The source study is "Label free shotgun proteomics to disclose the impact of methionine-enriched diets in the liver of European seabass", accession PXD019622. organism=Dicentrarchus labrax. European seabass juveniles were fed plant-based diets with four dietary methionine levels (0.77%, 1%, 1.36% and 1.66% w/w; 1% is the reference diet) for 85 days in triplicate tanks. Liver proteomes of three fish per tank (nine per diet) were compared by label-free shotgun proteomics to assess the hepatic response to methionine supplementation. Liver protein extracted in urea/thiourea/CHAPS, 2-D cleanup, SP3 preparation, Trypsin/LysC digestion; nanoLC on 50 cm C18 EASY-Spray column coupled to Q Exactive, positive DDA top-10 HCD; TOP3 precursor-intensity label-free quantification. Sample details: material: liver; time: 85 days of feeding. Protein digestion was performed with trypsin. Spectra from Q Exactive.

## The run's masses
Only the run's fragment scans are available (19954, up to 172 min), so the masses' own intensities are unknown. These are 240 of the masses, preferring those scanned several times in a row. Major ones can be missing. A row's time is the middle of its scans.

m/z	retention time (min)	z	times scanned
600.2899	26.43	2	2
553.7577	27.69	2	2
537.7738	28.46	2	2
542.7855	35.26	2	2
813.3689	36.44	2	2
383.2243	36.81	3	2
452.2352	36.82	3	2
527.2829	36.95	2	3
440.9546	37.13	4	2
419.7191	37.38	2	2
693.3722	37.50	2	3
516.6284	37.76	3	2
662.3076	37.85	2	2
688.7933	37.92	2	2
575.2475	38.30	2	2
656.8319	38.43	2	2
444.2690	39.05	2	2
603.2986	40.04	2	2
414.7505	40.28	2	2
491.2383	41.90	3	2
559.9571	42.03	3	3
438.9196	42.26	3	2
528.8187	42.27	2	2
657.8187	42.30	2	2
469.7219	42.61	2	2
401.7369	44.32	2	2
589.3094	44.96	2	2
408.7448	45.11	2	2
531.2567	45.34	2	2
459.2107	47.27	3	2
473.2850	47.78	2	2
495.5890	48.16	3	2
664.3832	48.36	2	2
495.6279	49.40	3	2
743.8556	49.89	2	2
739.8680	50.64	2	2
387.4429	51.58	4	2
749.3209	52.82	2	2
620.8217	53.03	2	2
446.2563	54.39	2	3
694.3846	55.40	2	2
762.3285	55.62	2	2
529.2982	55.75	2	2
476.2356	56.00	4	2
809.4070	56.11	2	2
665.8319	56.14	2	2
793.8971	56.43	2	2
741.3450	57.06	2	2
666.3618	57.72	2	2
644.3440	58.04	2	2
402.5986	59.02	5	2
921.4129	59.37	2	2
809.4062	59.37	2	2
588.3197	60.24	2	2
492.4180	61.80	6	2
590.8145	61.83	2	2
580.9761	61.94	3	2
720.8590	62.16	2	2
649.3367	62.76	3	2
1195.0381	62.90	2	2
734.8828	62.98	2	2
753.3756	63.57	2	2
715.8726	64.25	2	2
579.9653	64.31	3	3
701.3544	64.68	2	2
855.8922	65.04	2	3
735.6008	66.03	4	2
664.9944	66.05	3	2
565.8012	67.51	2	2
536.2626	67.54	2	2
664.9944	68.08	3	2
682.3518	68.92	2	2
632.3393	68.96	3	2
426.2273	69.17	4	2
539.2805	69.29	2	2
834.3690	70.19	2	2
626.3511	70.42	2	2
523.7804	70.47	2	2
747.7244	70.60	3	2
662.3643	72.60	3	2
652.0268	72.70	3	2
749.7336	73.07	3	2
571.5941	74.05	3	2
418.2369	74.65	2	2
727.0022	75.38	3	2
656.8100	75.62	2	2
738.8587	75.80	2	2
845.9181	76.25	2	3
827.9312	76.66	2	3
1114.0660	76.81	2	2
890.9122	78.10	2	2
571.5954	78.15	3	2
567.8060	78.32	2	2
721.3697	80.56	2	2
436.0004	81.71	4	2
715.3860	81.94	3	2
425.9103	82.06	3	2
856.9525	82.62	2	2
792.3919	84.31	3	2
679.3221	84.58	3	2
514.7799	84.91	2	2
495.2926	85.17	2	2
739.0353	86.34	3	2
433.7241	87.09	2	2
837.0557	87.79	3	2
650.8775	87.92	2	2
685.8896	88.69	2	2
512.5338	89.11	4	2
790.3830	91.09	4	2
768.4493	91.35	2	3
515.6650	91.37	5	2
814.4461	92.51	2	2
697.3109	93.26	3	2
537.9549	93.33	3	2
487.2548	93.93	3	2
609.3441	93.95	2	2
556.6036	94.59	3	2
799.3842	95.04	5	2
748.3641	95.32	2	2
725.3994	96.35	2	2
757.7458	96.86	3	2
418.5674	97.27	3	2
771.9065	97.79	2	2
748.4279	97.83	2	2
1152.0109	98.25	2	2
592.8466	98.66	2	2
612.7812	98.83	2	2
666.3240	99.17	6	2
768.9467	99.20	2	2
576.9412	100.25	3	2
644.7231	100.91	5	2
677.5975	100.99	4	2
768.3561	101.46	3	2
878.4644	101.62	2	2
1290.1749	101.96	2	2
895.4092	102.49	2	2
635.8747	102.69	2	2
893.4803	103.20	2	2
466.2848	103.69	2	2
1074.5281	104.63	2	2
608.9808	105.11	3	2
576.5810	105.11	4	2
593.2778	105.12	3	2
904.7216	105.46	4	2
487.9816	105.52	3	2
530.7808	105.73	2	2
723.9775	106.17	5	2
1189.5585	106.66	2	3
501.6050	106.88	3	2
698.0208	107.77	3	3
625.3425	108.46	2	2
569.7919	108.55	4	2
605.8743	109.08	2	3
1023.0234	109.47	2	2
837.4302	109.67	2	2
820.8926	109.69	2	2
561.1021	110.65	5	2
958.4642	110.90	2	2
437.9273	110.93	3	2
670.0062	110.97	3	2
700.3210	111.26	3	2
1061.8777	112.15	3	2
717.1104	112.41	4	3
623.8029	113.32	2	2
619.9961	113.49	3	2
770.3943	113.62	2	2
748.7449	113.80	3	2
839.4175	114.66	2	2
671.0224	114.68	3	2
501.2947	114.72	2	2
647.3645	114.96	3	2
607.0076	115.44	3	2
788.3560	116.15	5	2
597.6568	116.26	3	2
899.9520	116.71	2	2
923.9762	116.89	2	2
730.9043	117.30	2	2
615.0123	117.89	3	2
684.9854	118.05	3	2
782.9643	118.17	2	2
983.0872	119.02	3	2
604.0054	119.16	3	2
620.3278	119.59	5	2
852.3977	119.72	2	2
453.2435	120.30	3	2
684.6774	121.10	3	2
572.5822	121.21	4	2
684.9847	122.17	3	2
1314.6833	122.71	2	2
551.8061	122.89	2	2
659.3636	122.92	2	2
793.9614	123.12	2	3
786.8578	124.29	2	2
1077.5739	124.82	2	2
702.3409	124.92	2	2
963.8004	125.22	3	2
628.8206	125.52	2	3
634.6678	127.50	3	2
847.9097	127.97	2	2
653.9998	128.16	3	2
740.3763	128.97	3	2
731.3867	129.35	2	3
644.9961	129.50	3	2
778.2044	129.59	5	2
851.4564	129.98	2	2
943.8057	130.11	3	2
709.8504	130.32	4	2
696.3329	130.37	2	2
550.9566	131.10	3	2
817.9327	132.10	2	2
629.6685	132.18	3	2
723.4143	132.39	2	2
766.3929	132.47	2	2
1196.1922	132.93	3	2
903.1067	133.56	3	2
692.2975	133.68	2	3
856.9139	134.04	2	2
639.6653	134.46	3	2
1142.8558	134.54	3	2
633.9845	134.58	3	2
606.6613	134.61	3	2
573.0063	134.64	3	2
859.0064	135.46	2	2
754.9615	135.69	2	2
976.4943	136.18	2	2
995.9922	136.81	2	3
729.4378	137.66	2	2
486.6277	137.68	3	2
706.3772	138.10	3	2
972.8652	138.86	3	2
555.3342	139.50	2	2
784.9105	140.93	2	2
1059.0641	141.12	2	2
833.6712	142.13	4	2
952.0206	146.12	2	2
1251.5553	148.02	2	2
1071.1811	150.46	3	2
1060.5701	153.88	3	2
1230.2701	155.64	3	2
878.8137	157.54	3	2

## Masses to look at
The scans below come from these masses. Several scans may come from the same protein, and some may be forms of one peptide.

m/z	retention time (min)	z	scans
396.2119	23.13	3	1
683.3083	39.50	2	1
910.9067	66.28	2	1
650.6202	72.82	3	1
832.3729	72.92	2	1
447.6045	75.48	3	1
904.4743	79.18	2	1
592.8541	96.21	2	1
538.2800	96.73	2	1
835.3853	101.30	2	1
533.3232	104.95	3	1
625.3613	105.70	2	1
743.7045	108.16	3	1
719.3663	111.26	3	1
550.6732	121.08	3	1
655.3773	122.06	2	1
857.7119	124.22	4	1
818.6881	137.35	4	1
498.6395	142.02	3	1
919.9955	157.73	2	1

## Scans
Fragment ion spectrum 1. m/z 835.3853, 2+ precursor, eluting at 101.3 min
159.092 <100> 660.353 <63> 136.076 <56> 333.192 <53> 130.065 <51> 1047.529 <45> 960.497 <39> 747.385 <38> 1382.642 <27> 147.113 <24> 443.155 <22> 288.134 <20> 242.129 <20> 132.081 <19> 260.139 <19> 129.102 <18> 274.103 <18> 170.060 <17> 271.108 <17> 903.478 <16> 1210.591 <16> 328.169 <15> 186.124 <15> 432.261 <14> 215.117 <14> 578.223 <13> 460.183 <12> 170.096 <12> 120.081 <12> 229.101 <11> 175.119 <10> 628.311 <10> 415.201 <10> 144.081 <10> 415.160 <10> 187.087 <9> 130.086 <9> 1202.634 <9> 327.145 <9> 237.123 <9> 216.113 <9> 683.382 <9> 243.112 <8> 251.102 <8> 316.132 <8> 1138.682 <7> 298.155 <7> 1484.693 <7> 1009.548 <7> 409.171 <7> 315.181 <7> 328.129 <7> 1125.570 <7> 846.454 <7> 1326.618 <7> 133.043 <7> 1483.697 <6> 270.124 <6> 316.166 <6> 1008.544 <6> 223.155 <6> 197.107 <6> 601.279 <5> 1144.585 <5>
Proposed sequence: WTGDYSGGVSPMVWK, probability 99%
From: protein-glutamine gamma-glutamyltransferase (TGM2, E6ZFH4)
Peak identities: 129.102 y1-H2O, 130.086 y1-NH3, 136.076 imm Y, 147.113 y1, 159.092 imm W, 229.101 int(PM), 251.102 int(YS), 260.139 a2, 270.124 b2-H2O, 274.103 int(TGD), 288.134 b2, 315.181 y2-H2O, 316.132 int(SPM), 316.166 y2-NH3, 327.145 b3-H2O, 328.169 int(PMV), 333.192 y2, 415.201 int(VSPM), 432.261 y3, 460.183 b4, 660.353 y5, 747.385 y6, 846.454 y7, 903.478 y8, 960.497 y9, 1047.529 y10, 1210.591 y11, 1382.642 y13, 1483.697 y14, 1484.693 y14 iso1

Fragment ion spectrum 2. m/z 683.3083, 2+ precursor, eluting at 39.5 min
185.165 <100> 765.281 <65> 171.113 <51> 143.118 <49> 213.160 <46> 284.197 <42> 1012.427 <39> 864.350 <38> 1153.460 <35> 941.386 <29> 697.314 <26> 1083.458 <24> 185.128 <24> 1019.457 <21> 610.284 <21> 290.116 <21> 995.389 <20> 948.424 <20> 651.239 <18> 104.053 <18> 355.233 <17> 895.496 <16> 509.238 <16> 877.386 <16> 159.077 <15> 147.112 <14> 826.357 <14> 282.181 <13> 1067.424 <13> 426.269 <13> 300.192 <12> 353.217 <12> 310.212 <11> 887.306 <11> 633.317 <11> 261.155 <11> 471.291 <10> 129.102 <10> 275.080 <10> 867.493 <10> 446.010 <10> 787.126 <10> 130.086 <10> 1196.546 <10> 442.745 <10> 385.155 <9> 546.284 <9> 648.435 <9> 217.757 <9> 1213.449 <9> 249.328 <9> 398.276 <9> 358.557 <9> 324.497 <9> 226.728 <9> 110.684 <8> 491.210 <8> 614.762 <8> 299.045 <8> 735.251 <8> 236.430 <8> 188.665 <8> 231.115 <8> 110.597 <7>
Proposed sequence: VLSAMVNC(cam)NDDK, probability 99%
From: protein-glutamine gamma-glutamyltransferase (TGM2, E6ZFH4)
Peak identities: 104.053 imm M, 129.102 y1-H2O, 130.086 y1-NH3, 147.112 y1, 185.165 a2, 213.160 b2, 282.181 b3-H2O, 290.116 int(SAM), 300.192 b3, 353.217 b4-H2O, 491.210 y4, 651.239 y5, 765.281 y6, 864.350 y7, 995.389 y8, 1153.460 y10

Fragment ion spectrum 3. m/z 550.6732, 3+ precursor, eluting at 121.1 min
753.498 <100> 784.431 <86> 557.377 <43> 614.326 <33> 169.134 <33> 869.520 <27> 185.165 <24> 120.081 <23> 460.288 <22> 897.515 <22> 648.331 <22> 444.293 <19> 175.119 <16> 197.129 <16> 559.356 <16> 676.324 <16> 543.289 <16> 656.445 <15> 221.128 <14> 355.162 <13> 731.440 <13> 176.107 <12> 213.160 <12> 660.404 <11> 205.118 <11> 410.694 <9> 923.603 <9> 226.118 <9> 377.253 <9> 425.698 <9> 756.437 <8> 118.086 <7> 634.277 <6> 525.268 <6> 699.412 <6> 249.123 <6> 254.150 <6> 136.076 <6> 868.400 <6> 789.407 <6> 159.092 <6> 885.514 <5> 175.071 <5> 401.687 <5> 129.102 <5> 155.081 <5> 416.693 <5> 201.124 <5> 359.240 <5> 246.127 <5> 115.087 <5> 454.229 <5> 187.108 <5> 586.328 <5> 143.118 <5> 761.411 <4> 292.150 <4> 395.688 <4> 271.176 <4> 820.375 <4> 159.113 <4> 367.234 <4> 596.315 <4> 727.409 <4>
Proposed sequence: RSAVEALGLPVLGVLR, probability 99%
From: 3-ketoacyl-CoA thiolase B, peroxisomal (A0A8P4GCH1)
Peak identities: 169.134 int(PV-CO), 175.119 y1, 185.165 int(VL-CO), 197.129 int(PV), 213.160 int(VL), 271.176 y2-NH3, 367.234 int(GLPV), 377.253 y7++, 444.293 y4, 543.289 b5, 557.377 y5, 586.328 a6, 596.315 b6-H2O, 614.326 b6, 656.445 y6, 699.412 a7, 727.409 b7, 753.498 y7, 756.437 a8, 784.431 b8, 869.520 a9, 897.515 b9, 923.603 y9

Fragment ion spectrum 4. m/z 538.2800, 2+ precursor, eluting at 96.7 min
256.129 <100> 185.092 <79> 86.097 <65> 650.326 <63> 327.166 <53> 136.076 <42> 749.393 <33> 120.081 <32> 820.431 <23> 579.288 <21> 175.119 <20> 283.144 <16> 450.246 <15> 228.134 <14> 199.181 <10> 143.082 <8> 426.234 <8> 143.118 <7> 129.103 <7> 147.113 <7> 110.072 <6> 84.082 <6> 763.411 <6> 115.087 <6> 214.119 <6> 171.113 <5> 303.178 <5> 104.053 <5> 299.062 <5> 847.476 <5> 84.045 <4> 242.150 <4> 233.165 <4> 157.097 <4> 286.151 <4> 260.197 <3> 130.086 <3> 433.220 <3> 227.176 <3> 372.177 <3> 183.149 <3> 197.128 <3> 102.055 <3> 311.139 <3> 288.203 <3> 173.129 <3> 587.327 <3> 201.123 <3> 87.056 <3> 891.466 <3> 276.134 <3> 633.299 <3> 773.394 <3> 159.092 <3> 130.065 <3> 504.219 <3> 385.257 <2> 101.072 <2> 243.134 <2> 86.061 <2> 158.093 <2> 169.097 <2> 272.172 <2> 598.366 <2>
Proposed sequence: (ac)-AAAAVAEFQR, probability 99%
From: PCI domain-containing protein (LOC127355769, A0A8P4KTY9)
Peak identities: 84.045 imm E-H2O, 86.061 a1, 101.072 imm Q, 102.055 imm E, 115.087 int(AA-CO), 120.081 imm F, 143.082 int(AA), 143.118 int(AV-CO), 157.097 a2, 158.093 y1-NH3, 171.113 int(AV), 175.119 y1, 185.092 b2, 214.119 int(AAA), 228.134 a3, 242.150 int(AAV), 256.129 b3, 276.134 int(FQ), 286.151 y2-NH3, 303.178 y2, 327.166 b4, 426.234 b5, 433.220 y3-NH3, 450.246 y3, 579.288 y4, 633.299 y5-NH3, 650.326 y5, 749.393 y6, 820.431 y7, 891.466 y8

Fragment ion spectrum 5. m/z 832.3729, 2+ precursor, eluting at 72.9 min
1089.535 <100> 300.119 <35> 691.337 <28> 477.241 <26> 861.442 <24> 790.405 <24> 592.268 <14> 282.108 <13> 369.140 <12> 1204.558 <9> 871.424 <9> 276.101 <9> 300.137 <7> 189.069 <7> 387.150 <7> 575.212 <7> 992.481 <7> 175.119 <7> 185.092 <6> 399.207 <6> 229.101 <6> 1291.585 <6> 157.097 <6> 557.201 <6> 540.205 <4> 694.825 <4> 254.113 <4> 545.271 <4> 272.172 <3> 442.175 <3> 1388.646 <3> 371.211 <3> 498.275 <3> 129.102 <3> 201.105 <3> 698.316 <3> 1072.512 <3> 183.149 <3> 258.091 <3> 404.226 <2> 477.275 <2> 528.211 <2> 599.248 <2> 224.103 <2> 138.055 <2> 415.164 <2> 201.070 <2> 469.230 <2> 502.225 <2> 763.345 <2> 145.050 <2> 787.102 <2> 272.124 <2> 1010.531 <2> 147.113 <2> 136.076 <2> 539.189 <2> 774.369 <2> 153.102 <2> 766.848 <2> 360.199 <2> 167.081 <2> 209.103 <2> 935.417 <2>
Proposed sequence: MGSPSDPMAVVDSNTR, probability 99%
From: Choline dehydrogenase (chdh, A0A8P4KQV1)
Peak identities: 157.097 int(SP-CO), 167.081 int(SP-H2O), 175.119 y1, 185.092 int(SP), 189.069 b2, 201.105 int(PM-CO), 229.101 int(PM), 254.113 int(SPS-H2O), 258.091 b3-H2O, 272.124 int(SPS), 276.101 b3, 282.108 int(PSD-H2O), 300.119 int(PSD), 300.137 int(PMA), 387.150 int(SPSD), 399.207 int(PMAV), 415.164 int(DPMA), 442.175 b5-H2O, 477.241 y4, 498.275 int(PMAVV), 528.211 int(PSDPM), 545.271 y10++, 557.201 b6-H2O, 575.212 b6, 592.268 y5, 599.248 int(PSDPMA), 691.337 y6, 694.825 y13++, 766.848 y15++, 790.405 y7, 861.442 y8, 992.481 y9, 1072.512 y10-NH3, 1089.535 y10, 1204.558 y11, 1291.585 y12, 1388.646 y13

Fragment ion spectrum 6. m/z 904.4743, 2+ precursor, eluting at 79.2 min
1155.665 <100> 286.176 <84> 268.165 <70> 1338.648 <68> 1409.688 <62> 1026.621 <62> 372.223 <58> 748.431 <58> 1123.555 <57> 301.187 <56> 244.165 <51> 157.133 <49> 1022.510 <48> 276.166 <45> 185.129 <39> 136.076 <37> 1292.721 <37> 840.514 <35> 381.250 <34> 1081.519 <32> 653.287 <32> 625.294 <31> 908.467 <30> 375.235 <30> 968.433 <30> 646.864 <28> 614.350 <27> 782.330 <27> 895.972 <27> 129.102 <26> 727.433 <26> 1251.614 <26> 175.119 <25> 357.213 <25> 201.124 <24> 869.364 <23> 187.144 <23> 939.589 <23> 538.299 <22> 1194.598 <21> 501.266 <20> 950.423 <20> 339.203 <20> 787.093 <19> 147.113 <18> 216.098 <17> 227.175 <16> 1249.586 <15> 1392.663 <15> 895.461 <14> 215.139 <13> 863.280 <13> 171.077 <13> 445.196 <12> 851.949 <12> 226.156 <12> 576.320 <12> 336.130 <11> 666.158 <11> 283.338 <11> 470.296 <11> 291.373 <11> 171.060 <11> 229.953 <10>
Proposed sequence: LSEDAHESVLLLEAGPK, probability 99%
From: Choline dehydrogenase (chdh, A0A8P4KQV1)
Peak identities: 129.102 y1-H2O, 147.113 y1, 201.124 b2, 226.156 y2-H2O, 227.175 int(LL), 244.165 y2, 301.187 y3, 372.223 y4, 445.196 b4, 470.296 y9++, 501.266 y5, 614.350 y6, 625.294 a6, 646.864 y12++, 653.287 b6, 727.433 y7, 782.330 b7, 840.514 y8, 869.364 b8, 895.461 prec-H2O++, 895.972 prec-NH3++, 939.589 y9, 950.423 b9-H2O, 968.433 b9, 1026.621 y10, 1081.519 b10, 1155.665 y11, 1194.598 b11, 1292.721 y12

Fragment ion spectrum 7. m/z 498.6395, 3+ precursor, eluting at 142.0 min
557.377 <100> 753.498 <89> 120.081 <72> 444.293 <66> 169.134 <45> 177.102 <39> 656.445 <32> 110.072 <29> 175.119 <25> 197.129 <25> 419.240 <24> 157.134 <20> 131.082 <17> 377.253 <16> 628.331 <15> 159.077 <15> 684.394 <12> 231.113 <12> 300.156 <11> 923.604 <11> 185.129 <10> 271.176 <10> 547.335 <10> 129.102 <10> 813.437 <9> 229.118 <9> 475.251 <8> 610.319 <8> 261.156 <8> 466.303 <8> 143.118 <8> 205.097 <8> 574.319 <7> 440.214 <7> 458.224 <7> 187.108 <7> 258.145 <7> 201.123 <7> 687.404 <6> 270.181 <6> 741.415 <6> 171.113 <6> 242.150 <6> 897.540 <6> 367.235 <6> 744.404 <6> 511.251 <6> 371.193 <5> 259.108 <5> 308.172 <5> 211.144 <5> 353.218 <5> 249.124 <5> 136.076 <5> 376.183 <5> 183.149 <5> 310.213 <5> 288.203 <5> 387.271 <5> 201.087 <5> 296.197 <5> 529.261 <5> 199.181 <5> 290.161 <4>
Against scan 3, this peptide measures about 156.10 Da lighter. The peaks in common include that scan's y1, y4, y5, y6, y7, y7++ and y9. Shifted by that mass: that scan's b6 to 458.224 (b5 here), b8 to 628.331 (b7 here), b9 to 741.415 (b8 here).
Proposed sequence: SAVEALGLPVLGVLR, probability 99%
From: 3-ketoacyl-CoA thiolase B, peroxisomal (A0A8P4GCH1)
Peak identities: 131.082 a2, 143.118 int(AV-CO), 157.134 int(AL-CO), 159.077 b2, 169.134 int(PV-CO), 171.113 int(AV), 175.119 y1, 183.149 int(LP-CO), 185.129 int(AL), 197.129 int(PV), 201.087 int(EA), 201.123 int(VE-CO), 211.144 int(LP), 229.118 int(VE), 242.150 int(ALG), 258.145 b3, 270.181 int(VLG), 271.176 y2-NH3, 288.203 y2, 300.156 int(AVE), 310.213 int(LPV), 367.235 int(GLPV), 371.193 int(AVEA), 377.253 y7++, 387.271 y3, 440.214 b5-H2O, 444.293 y4, 458.224 b5, 466.303 int(PVLGV), 557.377 y5, 610.319 b7-H2O, 628.331 b7, 656.445 y6, 741.415 b8, 753.498 y7, 923.604 y9

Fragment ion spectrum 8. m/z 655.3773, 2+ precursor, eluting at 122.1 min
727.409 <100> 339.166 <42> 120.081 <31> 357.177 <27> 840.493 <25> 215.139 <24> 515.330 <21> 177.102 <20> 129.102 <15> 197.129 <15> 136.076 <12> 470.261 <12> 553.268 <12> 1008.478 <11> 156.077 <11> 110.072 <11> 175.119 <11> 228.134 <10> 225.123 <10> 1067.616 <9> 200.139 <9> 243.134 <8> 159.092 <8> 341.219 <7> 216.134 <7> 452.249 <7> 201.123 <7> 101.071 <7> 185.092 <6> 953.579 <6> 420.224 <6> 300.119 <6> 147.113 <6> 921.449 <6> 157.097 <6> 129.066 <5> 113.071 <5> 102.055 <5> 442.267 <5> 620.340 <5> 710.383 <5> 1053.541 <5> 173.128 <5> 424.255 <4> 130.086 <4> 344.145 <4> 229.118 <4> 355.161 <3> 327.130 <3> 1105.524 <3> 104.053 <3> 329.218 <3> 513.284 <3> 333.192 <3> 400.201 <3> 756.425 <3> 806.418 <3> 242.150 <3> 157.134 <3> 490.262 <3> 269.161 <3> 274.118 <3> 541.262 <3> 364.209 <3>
Proposed sequence: EINLLPDNLLR, probability 99%
From: Protein-serine/threonine kinase (A0A8C4IYX2)
Peak identities: 102.055 a1, 175.119 y1, 200.139 int(IN-CO), 215.139 a2, 225.123 b2-H2O, 228.134 int(IN), 243.134 b2, 327.130 int(PDN), 339.166 b3-H2O, 341.219 int(INL), 357.177 b3, 364.209 y6++, 442.267 a4, 452.249 b4-H2O, 470.261 b4, 515.330 y4, 710.383 y6-NH3, 727.409 y6, 840.493 y7, 953.579 y8, 1067.616 y9
Probable second peptide in the scan: GFPSDWSLSWK [z=2] - 147.113 y1, 333.192 y2, 420.224 y3, 620.340 y5, 806.418 y6, 921.449 y7, 1008.478 y8, 1105.524 y9

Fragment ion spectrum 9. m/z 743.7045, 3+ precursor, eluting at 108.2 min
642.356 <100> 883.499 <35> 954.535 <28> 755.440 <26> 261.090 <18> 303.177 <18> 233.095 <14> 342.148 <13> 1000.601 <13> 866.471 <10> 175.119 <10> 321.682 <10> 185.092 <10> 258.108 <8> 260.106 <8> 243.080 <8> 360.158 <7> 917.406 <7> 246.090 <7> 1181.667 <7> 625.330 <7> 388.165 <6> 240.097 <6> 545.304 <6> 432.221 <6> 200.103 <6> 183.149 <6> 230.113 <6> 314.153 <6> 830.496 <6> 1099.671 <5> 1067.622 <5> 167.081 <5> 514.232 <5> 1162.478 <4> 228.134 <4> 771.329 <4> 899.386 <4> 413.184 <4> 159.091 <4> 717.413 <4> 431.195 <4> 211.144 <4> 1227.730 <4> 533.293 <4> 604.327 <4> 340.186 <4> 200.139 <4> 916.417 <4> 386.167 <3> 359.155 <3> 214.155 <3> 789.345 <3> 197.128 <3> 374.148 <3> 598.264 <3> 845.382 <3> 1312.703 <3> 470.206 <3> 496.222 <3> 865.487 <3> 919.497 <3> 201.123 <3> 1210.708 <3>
Proposed sequence: EMVATQEQMNLAQLPLEQR, probability 99%
From: NADH dehydrogenase [ubiquinone] 1 beta subcomplex subunit 7 (ndufb7, A0A8C4HX41)
Peak identities: 175.119 y1, 183.149 int(LP-CO), 200.103 int(AQ), 200.139 int(NL-CO), 211.144 int(LP), 228.134 int(NL), 230.113 int(TQ), 233.095 a2, 240.097 int(QE-H2O), 243.080 b2-H2O, 246.090 int(MN), 258.108 int(QE), 260.106 int(QM), 261.090 b2, 303.177 y2, 321.682 y5++, 340.186 int(PLE), 342.148 b3-H2O, 359.155 int(TQE), 360.158 b3, 374.148 int(QMN), 386.167 int(QEQ), 413.184 b4-H2O, 431.195 b4, 432.221 y3, 514.232 b5-H2O, 545.304 y4, 625.330 y5-NH3, 642.356 y5, 755.440 y6, 771.329 b7-H2O, 789.345 b7, 865.487 y7-H2O, 866.471 y7-NH3, 883.499 y7, 899.386 b8-H2O, 917.406 b8, 954.535 y8, 1067.622 y9, 1162.478 b10, 1181.667 y10, 1312.703 y11

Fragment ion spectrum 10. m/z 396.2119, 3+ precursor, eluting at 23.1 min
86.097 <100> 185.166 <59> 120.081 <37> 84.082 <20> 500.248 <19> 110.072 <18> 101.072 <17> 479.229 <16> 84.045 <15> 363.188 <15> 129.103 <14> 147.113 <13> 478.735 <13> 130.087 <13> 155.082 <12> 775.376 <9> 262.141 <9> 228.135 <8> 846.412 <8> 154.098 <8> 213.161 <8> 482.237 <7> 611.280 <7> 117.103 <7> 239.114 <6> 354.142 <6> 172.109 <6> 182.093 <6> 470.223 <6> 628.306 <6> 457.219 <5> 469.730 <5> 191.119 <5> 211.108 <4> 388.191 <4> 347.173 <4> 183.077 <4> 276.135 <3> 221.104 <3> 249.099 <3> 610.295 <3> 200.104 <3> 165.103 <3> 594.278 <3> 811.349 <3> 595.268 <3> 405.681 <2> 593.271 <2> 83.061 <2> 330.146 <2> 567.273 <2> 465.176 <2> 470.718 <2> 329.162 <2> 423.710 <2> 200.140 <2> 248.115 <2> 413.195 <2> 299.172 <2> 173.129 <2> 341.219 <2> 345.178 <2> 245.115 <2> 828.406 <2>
Proposed sequence: LVQAFQHTDK, probability 99%
From: Peroxiredoxin-1 (A0A8C4GTT2)
Peak identities: 84.045 imm Q-NH3, 84.082 imm K-NH3, 86.097 imm L/I, 101.072 imm Q, 110.072 imm H, 120.081 imm F, 129.103 y1-H2O, 130.087 y1-NH3, 147.113 y1, 172.109 int(QA-CO), 185.166 a2, 200.104 int(QA), 200.140 int(VQ-CO), 213.161 b2, 221.104 int(HT-H2O), 228.135 int(VQ), 239.114 int(HT), 245.115 y2-NH3, 262.141 y2, 276.135 int(FQ), 299.172 int(VQA), 341.219 b3, 345.178 y3-H2O, 347.173 int(QAF), 354.142 int(HTD), 363.188 y3, 388.191 y6++, 413.195 int(FQH), 423.710 y7++, 478.735 y8-H2O++, 479.229 y8-NH3++, 482.237 y4-H2O, 500.248 y4, 610.295 y5-H2O, 611.280 y5-NH3, 628.306 y5, 775.376 y6, 828.406 y7-H2O, 846.412 y7

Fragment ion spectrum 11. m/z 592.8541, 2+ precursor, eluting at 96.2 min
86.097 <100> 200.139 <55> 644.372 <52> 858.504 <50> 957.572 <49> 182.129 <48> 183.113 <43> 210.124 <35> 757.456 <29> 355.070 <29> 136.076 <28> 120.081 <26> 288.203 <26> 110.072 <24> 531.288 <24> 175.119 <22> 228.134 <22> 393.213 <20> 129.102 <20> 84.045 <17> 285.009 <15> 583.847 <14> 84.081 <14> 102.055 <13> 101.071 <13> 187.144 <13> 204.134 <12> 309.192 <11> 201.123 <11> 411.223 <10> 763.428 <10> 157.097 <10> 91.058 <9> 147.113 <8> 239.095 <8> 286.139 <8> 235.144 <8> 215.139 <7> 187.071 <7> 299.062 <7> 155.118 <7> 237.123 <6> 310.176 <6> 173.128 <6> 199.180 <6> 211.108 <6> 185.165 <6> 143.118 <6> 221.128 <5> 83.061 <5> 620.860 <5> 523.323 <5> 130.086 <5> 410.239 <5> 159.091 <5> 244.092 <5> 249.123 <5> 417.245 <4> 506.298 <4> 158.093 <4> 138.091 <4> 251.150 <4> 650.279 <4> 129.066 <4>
Proposed sequence: QVVTLLNELR, probability 99%
From: 3-ketoacyl-CoA thiolase B, peroxisomal (A0A8P4GCH1)
Peak identities: 84.045 imm E-H2O, 86.097 imm L/I, 101.071 a1, 102.055 imm E, 158.093 y1-NH3, 173.128 int(VT-CO), 175.119 y1, 183.113 int(VT-H2O), 187.144 int(TL-CO), 200.139 a2, 201.123 int(VT), 210.124 b2-H2O, 211.108 b2-NH3, 215.139 int(TL), 228.134 b2, 244.092 int(NE), 288.203 y2, 309.192 b3-H2O, 310.176 b3-NH3, 410.239 b4-H2O, 411.223 b4-NH3, 417.245 y3, 523.323 b5-H2O, 531.288 y4, 583.847 prec-H2O++, 644.372 y5, 757.456 y6, 858.504 y7, 957.572 y8

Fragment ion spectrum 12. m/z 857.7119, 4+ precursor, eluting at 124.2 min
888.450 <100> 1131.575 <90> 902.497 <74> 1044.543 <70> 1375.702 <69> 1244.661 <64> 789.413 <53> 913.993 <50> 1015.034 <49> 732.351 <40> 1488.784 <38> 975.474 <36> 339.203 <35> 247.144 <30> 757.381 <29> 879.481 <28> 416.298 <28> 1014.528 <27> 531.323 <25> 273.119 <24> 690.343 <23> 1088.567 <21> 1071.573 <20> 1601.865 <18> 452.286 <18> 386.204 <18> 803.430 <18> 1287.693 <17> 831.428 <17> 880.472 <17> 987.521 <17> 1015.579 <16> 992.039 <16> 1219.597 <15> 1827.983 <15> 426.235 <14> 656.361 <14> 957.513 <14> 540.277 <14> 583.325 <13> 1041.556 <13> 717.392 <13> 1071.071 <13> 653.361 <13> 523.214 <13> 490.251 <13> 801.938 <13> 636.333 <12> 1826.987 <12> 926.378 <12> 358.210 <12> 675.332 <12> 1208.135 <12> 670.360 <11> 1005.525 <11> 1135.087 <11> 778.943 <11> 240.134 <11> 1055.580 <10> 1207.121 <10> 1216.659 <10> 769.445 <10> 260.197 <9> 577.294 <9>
Proposed sequence: no peptide assigned

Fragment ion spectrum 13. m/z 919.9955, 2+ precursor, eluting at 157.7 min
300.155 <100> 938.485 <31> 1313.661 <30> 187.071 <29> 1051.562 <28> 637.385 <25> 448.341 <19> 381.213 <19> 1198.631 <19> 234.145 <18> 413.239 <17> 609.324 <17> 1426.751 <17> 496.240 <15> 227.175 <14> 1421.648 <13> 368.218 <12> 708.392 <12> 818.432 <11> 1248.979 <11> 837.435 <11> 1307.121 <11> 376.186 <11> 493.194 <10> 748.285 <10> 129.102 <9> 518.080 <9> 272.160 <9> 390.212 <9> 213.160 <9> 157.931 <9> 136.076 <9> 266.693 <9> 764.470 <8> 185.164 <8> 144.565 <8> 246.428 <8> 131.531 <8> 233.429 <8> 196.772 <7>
Proposed sequence: GELLLDFLTEVLDFSK, probability 99%
From: Histamine N-methyltransferase (LOC127366032, A0A8C4HZB9)
Peak identities: 129.102 y1-H2O, 185.164 int(VL-CO), 187.071 b2, 213.160 int(VL), 227.175 int(LL), 234.145 y2, 272.160 a3, 300.155 b3, 376.186 int(LDF), 381.213 y3, 413.239 b4, 496.240 y4, 609.324 y5, 708.392 y6, 837.435 y7, 938.485 y8, 1051.562 y9, 1198.631 y10, 1313.661 y11, 1426.751 y12

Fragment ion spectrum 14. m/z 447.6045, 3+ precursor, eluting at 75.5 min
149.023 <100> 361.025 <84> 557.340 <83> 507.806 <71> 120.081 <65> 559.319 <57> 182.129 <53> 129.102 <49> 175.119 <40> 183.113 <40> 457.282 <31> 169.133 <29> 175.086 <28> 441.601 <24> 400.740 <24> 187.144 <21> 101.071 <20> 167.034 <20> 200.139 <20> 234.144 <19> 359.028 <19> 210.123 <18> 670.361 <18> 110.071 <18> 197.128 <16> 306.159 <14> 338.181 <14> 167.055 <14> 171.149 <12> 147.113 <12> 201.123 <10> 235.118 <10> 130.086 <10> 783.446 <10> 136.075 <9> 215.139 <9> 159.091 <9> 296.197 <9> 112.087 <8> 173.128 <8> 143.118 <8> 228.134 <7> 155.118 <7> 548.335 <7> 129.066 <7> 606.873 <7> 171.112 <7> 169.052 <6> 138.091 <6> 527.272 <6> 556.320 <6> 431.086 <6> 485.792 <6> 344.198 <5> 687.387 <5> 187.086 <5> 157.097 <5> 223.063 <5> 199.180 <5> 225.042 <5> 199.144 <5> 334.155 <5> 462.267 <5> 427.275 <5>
Compared with scan 11, the neutral mass is about 156.10 Da heavier. Shared peaks include scan 11's b2 and y1. Moved by the same mass: that scan's y4 to 687.387 (y5 here).
Proposed sequence: QVVTLLNELRR, probability 99%
From: 3-ketoacyl-CoA thiolase B, peroxisomal (A0A8P4GCH1)
Peak identities: 101.071 a1, 112.087 imm R-NH3, 175.119 y1, 200.139 a2, 210.123 b2-H2O, 228.134 b2, 344.198 y5++, 400.740 y6++, 427.275 y3-NH3, 441.601 prec-H2O+++, 457.282 y7++, 507.806 y8++, 548.335 y9-H2O++, 556.320 y4-NH3, 557.340 y9++, 606.873 y10++, 670.361 y5-NH3, 687.387 y5, 783.446 y6-NH3

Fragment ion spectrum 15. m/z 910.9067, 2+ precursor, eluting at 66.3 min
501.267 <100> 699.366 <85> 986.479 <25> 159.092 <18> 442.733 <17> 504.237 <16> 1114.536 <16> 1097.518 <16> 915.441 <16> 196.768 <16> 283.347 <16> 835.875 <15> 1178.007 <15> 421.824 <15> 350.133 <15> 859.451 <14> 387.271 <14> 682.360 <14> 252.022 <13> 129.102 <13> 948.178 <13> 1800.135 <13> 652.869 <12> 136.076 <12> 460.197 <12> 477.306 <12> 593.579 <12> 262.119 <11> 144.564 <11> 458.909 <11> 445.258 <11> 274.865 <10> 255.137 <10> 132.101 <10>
Proposed sequence: SDFNGWQATDPTPQEK, probability 90%
From: protein-glutamine gamma-glutamyltransferase (TGM2, E6ZFH4)
Peak identities: 129.102 y1-H2O, 159.092 imm W, 262.119 int(FN), 350.133 b3, 501.267 y4, 699.366 y6, 915.441 y8, 986.479 y9, 1097.518 y10-NH3, 1114.536 y10

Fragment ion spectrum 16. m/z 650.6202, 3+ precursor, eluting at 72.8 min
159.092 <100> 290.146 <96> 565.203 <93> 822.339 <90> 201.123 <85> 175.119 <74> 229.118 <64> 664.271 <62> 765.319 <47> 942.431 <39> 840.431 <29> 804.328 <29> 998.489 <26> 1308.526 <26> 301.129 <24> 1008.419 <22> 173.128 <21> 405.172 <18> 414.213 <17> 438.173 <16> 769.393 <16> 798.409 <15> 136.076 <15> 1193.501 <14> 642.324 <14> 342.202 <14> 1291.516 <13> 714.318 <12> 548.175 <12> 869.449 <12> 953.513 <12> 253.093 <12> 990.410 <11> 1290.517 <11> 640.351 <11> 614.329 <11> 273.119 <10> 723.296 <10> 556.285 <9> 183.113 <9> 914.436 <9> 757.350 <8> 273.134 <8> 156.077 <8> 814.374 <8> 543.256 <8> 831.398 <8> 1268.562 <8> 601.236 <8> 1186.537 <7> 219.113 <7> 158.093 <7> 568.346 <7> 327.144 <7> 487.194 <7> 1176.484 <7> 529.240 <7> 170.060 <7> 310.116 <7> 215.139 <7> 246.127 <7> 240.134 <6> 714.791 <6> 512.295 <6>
Proposed sequence: not identified

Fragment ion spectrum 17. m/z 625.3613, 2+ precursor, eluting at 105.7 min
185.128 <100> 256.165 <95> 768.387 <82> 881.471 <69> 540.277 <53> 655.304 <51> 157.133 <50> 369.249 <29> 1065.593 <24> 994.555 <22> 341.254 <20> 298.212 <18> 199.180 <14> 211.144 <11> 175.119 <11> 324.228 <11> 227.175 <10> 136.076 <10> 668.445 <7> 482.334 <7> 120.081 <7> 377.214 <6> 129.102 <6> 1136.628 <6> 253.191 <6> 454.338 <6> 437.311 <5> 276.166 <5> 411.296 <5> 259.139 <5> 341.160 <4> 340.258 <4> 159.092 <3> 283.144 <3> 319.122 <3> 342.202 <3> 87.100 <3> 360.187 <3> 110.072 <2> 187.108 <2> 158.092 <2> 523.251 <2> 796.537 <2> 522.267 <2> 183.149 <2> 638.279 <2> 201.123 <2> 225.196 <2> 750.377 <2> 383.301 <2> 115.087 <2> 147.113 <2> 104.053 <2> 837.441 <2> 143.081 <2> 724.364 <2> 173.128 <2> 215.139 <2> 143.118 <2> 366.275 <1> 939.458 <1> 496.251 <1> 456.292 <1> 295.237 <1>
Proposed sequence: LAALLLDYTTR, probability 99%
From: protein-glutamine gamma-glutamyltransferase (TGM2, E6ZFH4)
Peak identities: 115.087 int(AA-CO), 136.076 imm Y, 143.081 int(AA), 157.133 a2, 158.092 y1-NH3, 175.119 y1, 185.128 b2, 199.180 int(LL-CO), 227.175 int(LL), 256.165 b3, 259.139 y2-NH3, 276.166 y2, 298.212 int(ALL), 340.258 int(LLL), 341.254 a4, 342.202 int(LLD), 360.187 y3-NH3, 369.249 b4, 377.214 y3, 411.296 int(ALLL), 454.338 a5, 482.334 b5, 522.267 y4-H2O, 523.251 y4-NH3, 540.277 y4, 638.279 y5-NH3, 655.304 y5, 750.377 y6-H2O, 768.387 y6, 881.471 y7, 994.555 y8, 1065.593 y9, 1136.628 y10

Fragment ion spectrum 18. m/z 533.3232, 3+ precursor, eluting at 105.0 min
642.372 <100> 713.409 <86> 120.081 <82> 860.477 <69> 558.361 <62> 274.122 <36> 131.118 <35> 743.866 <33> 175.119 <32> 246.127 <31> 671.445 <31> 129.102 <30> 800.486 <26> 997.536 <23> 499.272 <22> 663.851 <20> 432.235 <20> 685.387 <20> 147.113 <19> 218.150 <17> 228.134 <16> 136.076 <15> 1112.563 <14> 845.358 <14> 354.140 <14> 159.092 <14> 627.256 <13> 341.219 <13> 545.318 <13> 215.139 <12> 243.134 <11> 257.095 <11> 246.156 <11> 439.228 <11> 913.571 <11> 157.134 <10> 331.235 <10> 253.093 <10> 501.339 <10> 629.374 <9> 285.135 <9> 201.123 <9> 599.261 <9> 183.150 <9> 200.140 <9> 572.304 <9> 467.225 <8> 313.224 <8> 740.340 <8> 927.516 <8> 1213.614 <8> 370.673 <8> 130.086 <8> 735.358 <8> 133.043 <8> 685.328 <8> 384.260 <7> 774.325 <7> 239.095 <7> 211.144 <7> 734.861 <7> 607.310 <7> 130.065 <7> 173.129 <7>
Proposed sequence: VKEQSILELGGLLAK, probability 99%
From: PCI domain-containing protein (LOC127355769, A0A8P4KTY9)
Peak identities: 129.102 y1-H2O, 130.086 y1-NH3, 147.113 y1, 200.140 y2-H2O, 201.123 y2-NH3, 211.144 b2-NH3, 218.150 y2, 228.134 int(LGG), 313.224 y3-H2O, 331.235 y3, 341.219 int(LGGL), 501.339 y5, 558.361 y6, 572.304 b5, 671.445 y7, 685.387 b6, 800.486 y8, 913.571 y9, 927.516 b8
Probable second peptide in the scan: IC(cam)LTDHFAPLWAR [z=3] - 175.119 y1, 246.156 y2, 274.122 b2, 432.235 y3, 545.318 y4, 642.372 y5, 713.409 y6, 740.340 b6, 860.477 y7, 997.536 y8, 1112.563 y9, 1213.614 y10

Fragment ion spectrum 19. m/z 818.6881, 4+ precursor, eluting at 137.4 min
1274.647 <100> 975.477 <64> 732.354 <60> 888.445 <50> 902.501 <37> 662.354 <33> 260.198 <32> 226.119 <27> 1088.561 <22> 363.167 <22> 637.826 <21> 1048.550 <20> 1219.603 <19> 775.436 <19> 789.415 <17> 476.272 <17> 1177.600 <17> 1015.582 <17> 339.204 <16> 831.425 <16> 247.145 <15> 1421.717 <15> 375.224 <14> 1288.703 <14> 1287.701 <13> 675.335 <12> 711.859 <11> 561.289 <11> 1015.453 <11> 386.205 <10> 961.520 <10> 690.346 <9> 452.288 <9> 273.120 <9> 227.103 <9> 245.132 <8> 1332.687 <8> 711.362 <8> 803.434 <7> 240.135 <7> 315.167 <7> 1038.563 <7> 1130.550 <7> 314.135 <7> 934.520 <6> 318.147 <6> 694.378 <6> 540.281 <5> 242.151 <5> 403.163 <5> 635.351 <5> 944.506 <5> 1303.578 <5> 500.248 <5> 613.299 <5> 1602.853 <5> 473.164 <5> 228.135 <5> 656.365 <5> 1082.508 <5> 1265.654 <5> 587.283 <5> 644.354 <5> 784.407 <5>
Proposed sequence: VFADKEVILSGGAINSPQLLMLSGVGNADDLK, probability 99%
From: Choline dehydrogenase (chdh, A0A8P4KQV1)
Peak identities: 226.119 int(PQ), 228.135 int(IN), 242.151 int(QL), 245.132 int(LM), 247.145 b2, 260.198 y2, 273.120 int(SGGA), 315.167 int(ADK), 339.204 int(PQL), 375.224 y3, 386.205 b7-H2O++, 452.288 int(PQLL), 561.289 y5, 635.351 b13-H2O++, 644.354 b13++, 662.354 a6, 675.335 y6, 690.346 b6, 732.354 y7, 789.415 b7, 831.425 y8, 888.445 y9, 902.501 b8, 961.520 b19-H2O++, 975.477 y10, 1015.582 b9, 1048.550 y21-NH3++, 1088.561 y11, 1219.603 y12, 1287.701 b13, 1288.703 b13 iso1, 1332.687 y13

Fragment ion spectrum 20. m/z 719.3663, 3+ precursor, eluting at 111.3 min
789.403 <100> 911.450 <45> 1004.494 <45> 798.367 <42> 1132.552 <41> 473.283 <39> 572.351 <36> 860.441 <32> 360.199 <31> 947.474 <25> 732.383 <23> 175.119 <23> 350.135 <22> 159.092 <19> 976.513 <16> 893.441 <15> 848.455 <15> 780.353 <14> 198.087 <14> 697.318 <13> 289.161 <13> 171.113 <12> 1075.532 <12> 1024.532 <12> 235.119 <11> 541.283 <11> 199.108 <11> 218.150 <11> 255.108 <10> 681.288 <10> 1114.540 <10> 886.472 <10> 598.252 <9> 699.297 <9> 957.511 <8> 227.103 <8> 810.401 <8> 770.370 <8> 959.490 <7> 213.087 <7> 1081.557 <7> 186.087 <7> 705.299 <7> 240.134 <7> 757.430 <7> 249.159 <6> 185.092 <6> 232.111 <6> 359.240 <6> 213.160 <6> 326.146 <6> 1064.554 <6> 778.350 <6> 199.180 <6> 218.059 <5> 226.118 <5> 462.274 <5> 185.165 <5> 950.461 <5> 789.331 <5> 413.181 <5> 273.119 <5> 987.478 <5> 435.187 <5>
Proposed sequence: TPSYSYVIIGAGSAGC(cam)VLANR, probability 99%
From: Choline dehydrogenase (chdh, A0A8P4KQV1)
Peak identities: 171.113 a2, 175.119 y1, 185.092 int(PS), 185.165 int(VI-CO), 186.087 int(AN), 199.108 b2, 213.160 int(VI), 218.059 int(GC(cam)), 273.119 int(GAGS), 289.161 y2, 360.199 y3, 435.187 int(PSYS), 473.283 y4, 572.351 y5, 598.252 int(PSYSY), 681.288 b6-H2O, 697.318 int(PSYSYV), 699.297 b6, 732.383 y6, 770.370 a7, 780.353 b7-H2O, 789.403 y7, 798.367 b7, 860.441 y8, 893.441 b8-H2O, 911.450 b8, 947.474 y9, 1004.494 y10, 1024.532 b9, 1075.532 y11, 1081.557 b10, 1114.540 y12-H2O, 1132.552 y12

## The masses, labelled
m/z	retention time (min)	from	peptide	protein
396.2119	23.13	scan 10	LVQAFQHTDK	Peroxiredoxin-1 (A0A8C4GTT2)
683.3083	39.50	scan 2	VLSAMVNC(cam)NDDK	TGM2
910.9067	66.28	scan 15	SDFNGWQATDPTPQEK	TGM2
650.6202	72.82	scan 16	no label	-
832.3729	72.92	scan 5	MGSPSDPMAVVDSNTR	chdh
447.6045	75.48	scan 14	QVVTLLNELRR	3-ketoacyl-CoA thiolase B, peroxisomal (A0A8P4GCH1)
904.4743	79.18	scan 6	LSEDAHESVLLLEAGPK	chdh
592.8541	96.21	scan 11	QVVTLLNELR	3-ketoacyl-CoA thiolase B, peroxisomal (A0A8P4GCH1)
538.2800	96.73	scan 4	(ac)-AAAAVAEFQR	PCI domain-containing protein (A0A8P4KTY9)
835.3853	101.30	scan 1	WTGDYSGGVSPMVWK	TGM2
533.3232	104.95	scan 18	VKEQSILELGGLLAK	PCI domain-containing protein (A0A8P4KTY9)
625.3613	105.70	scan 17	LAALLLDYTTR	TGM2
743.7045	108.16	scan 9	EMVATQEQMNLAQLPLEQR	ndufb7
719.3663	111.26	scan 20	TPSYSYVIIGAGSAGC(cam)VLANR	chdh
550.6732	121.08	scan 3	RSAVEALGLPVLGVLR	3-ketoacyl-CoA thiolase B, peroxisomal (A0A8P4GCH1)
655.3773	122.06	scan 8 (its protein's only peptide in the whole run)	EINLLPDNLLR	Protein-serine/threonine kinase (A0A8C4IYX2) (rests on one peptide)
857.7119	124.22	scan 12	no label	-
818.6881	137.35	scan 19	VFADKEVILSGGAINSPQLLMLSGVGNADDLK	chdh
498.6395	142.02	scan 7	SAVEALGLPVLGVLR	3-ketoacyl-CoA thiolase B, peroxisomal (A0A8P4GCH1)
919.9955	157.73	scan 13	GELLLDFLTEVLDFSK	Histamine N-methyltransferase (A0A8C4HZB9)

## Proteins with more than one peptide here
- Scans 1, 2, 15 and 17: 4 peptides of protein-glutamine gamma-glutamyltransferase (TGM2, E6ZFH4). These scans cover residues 117-128, 135-149, 242-257 and 456-466 of its 580 residues.
- Scans 3, 7, 11 and 14: 4 peptides of 3-ketoacyl-CoA thiolase B, peroxisomal (A0A8P4GCH1). These scans cover residues 288-303 and 384-394 of its 422 residues.
- Scans 4 and 18: 2 peptides of PCI domain-containing protein (LOC127355769, A0A8P4KTY9). These scans cover residues 13-22 and 56-70 of its 438 residues.
- Scans 5, 6, 19 and 20: 4 peptides of Choline dehydrogenase (chdh, A0A8P4KQV1). These scans cover residues 68-105, 316-347 and 548-563 of its 624 residues.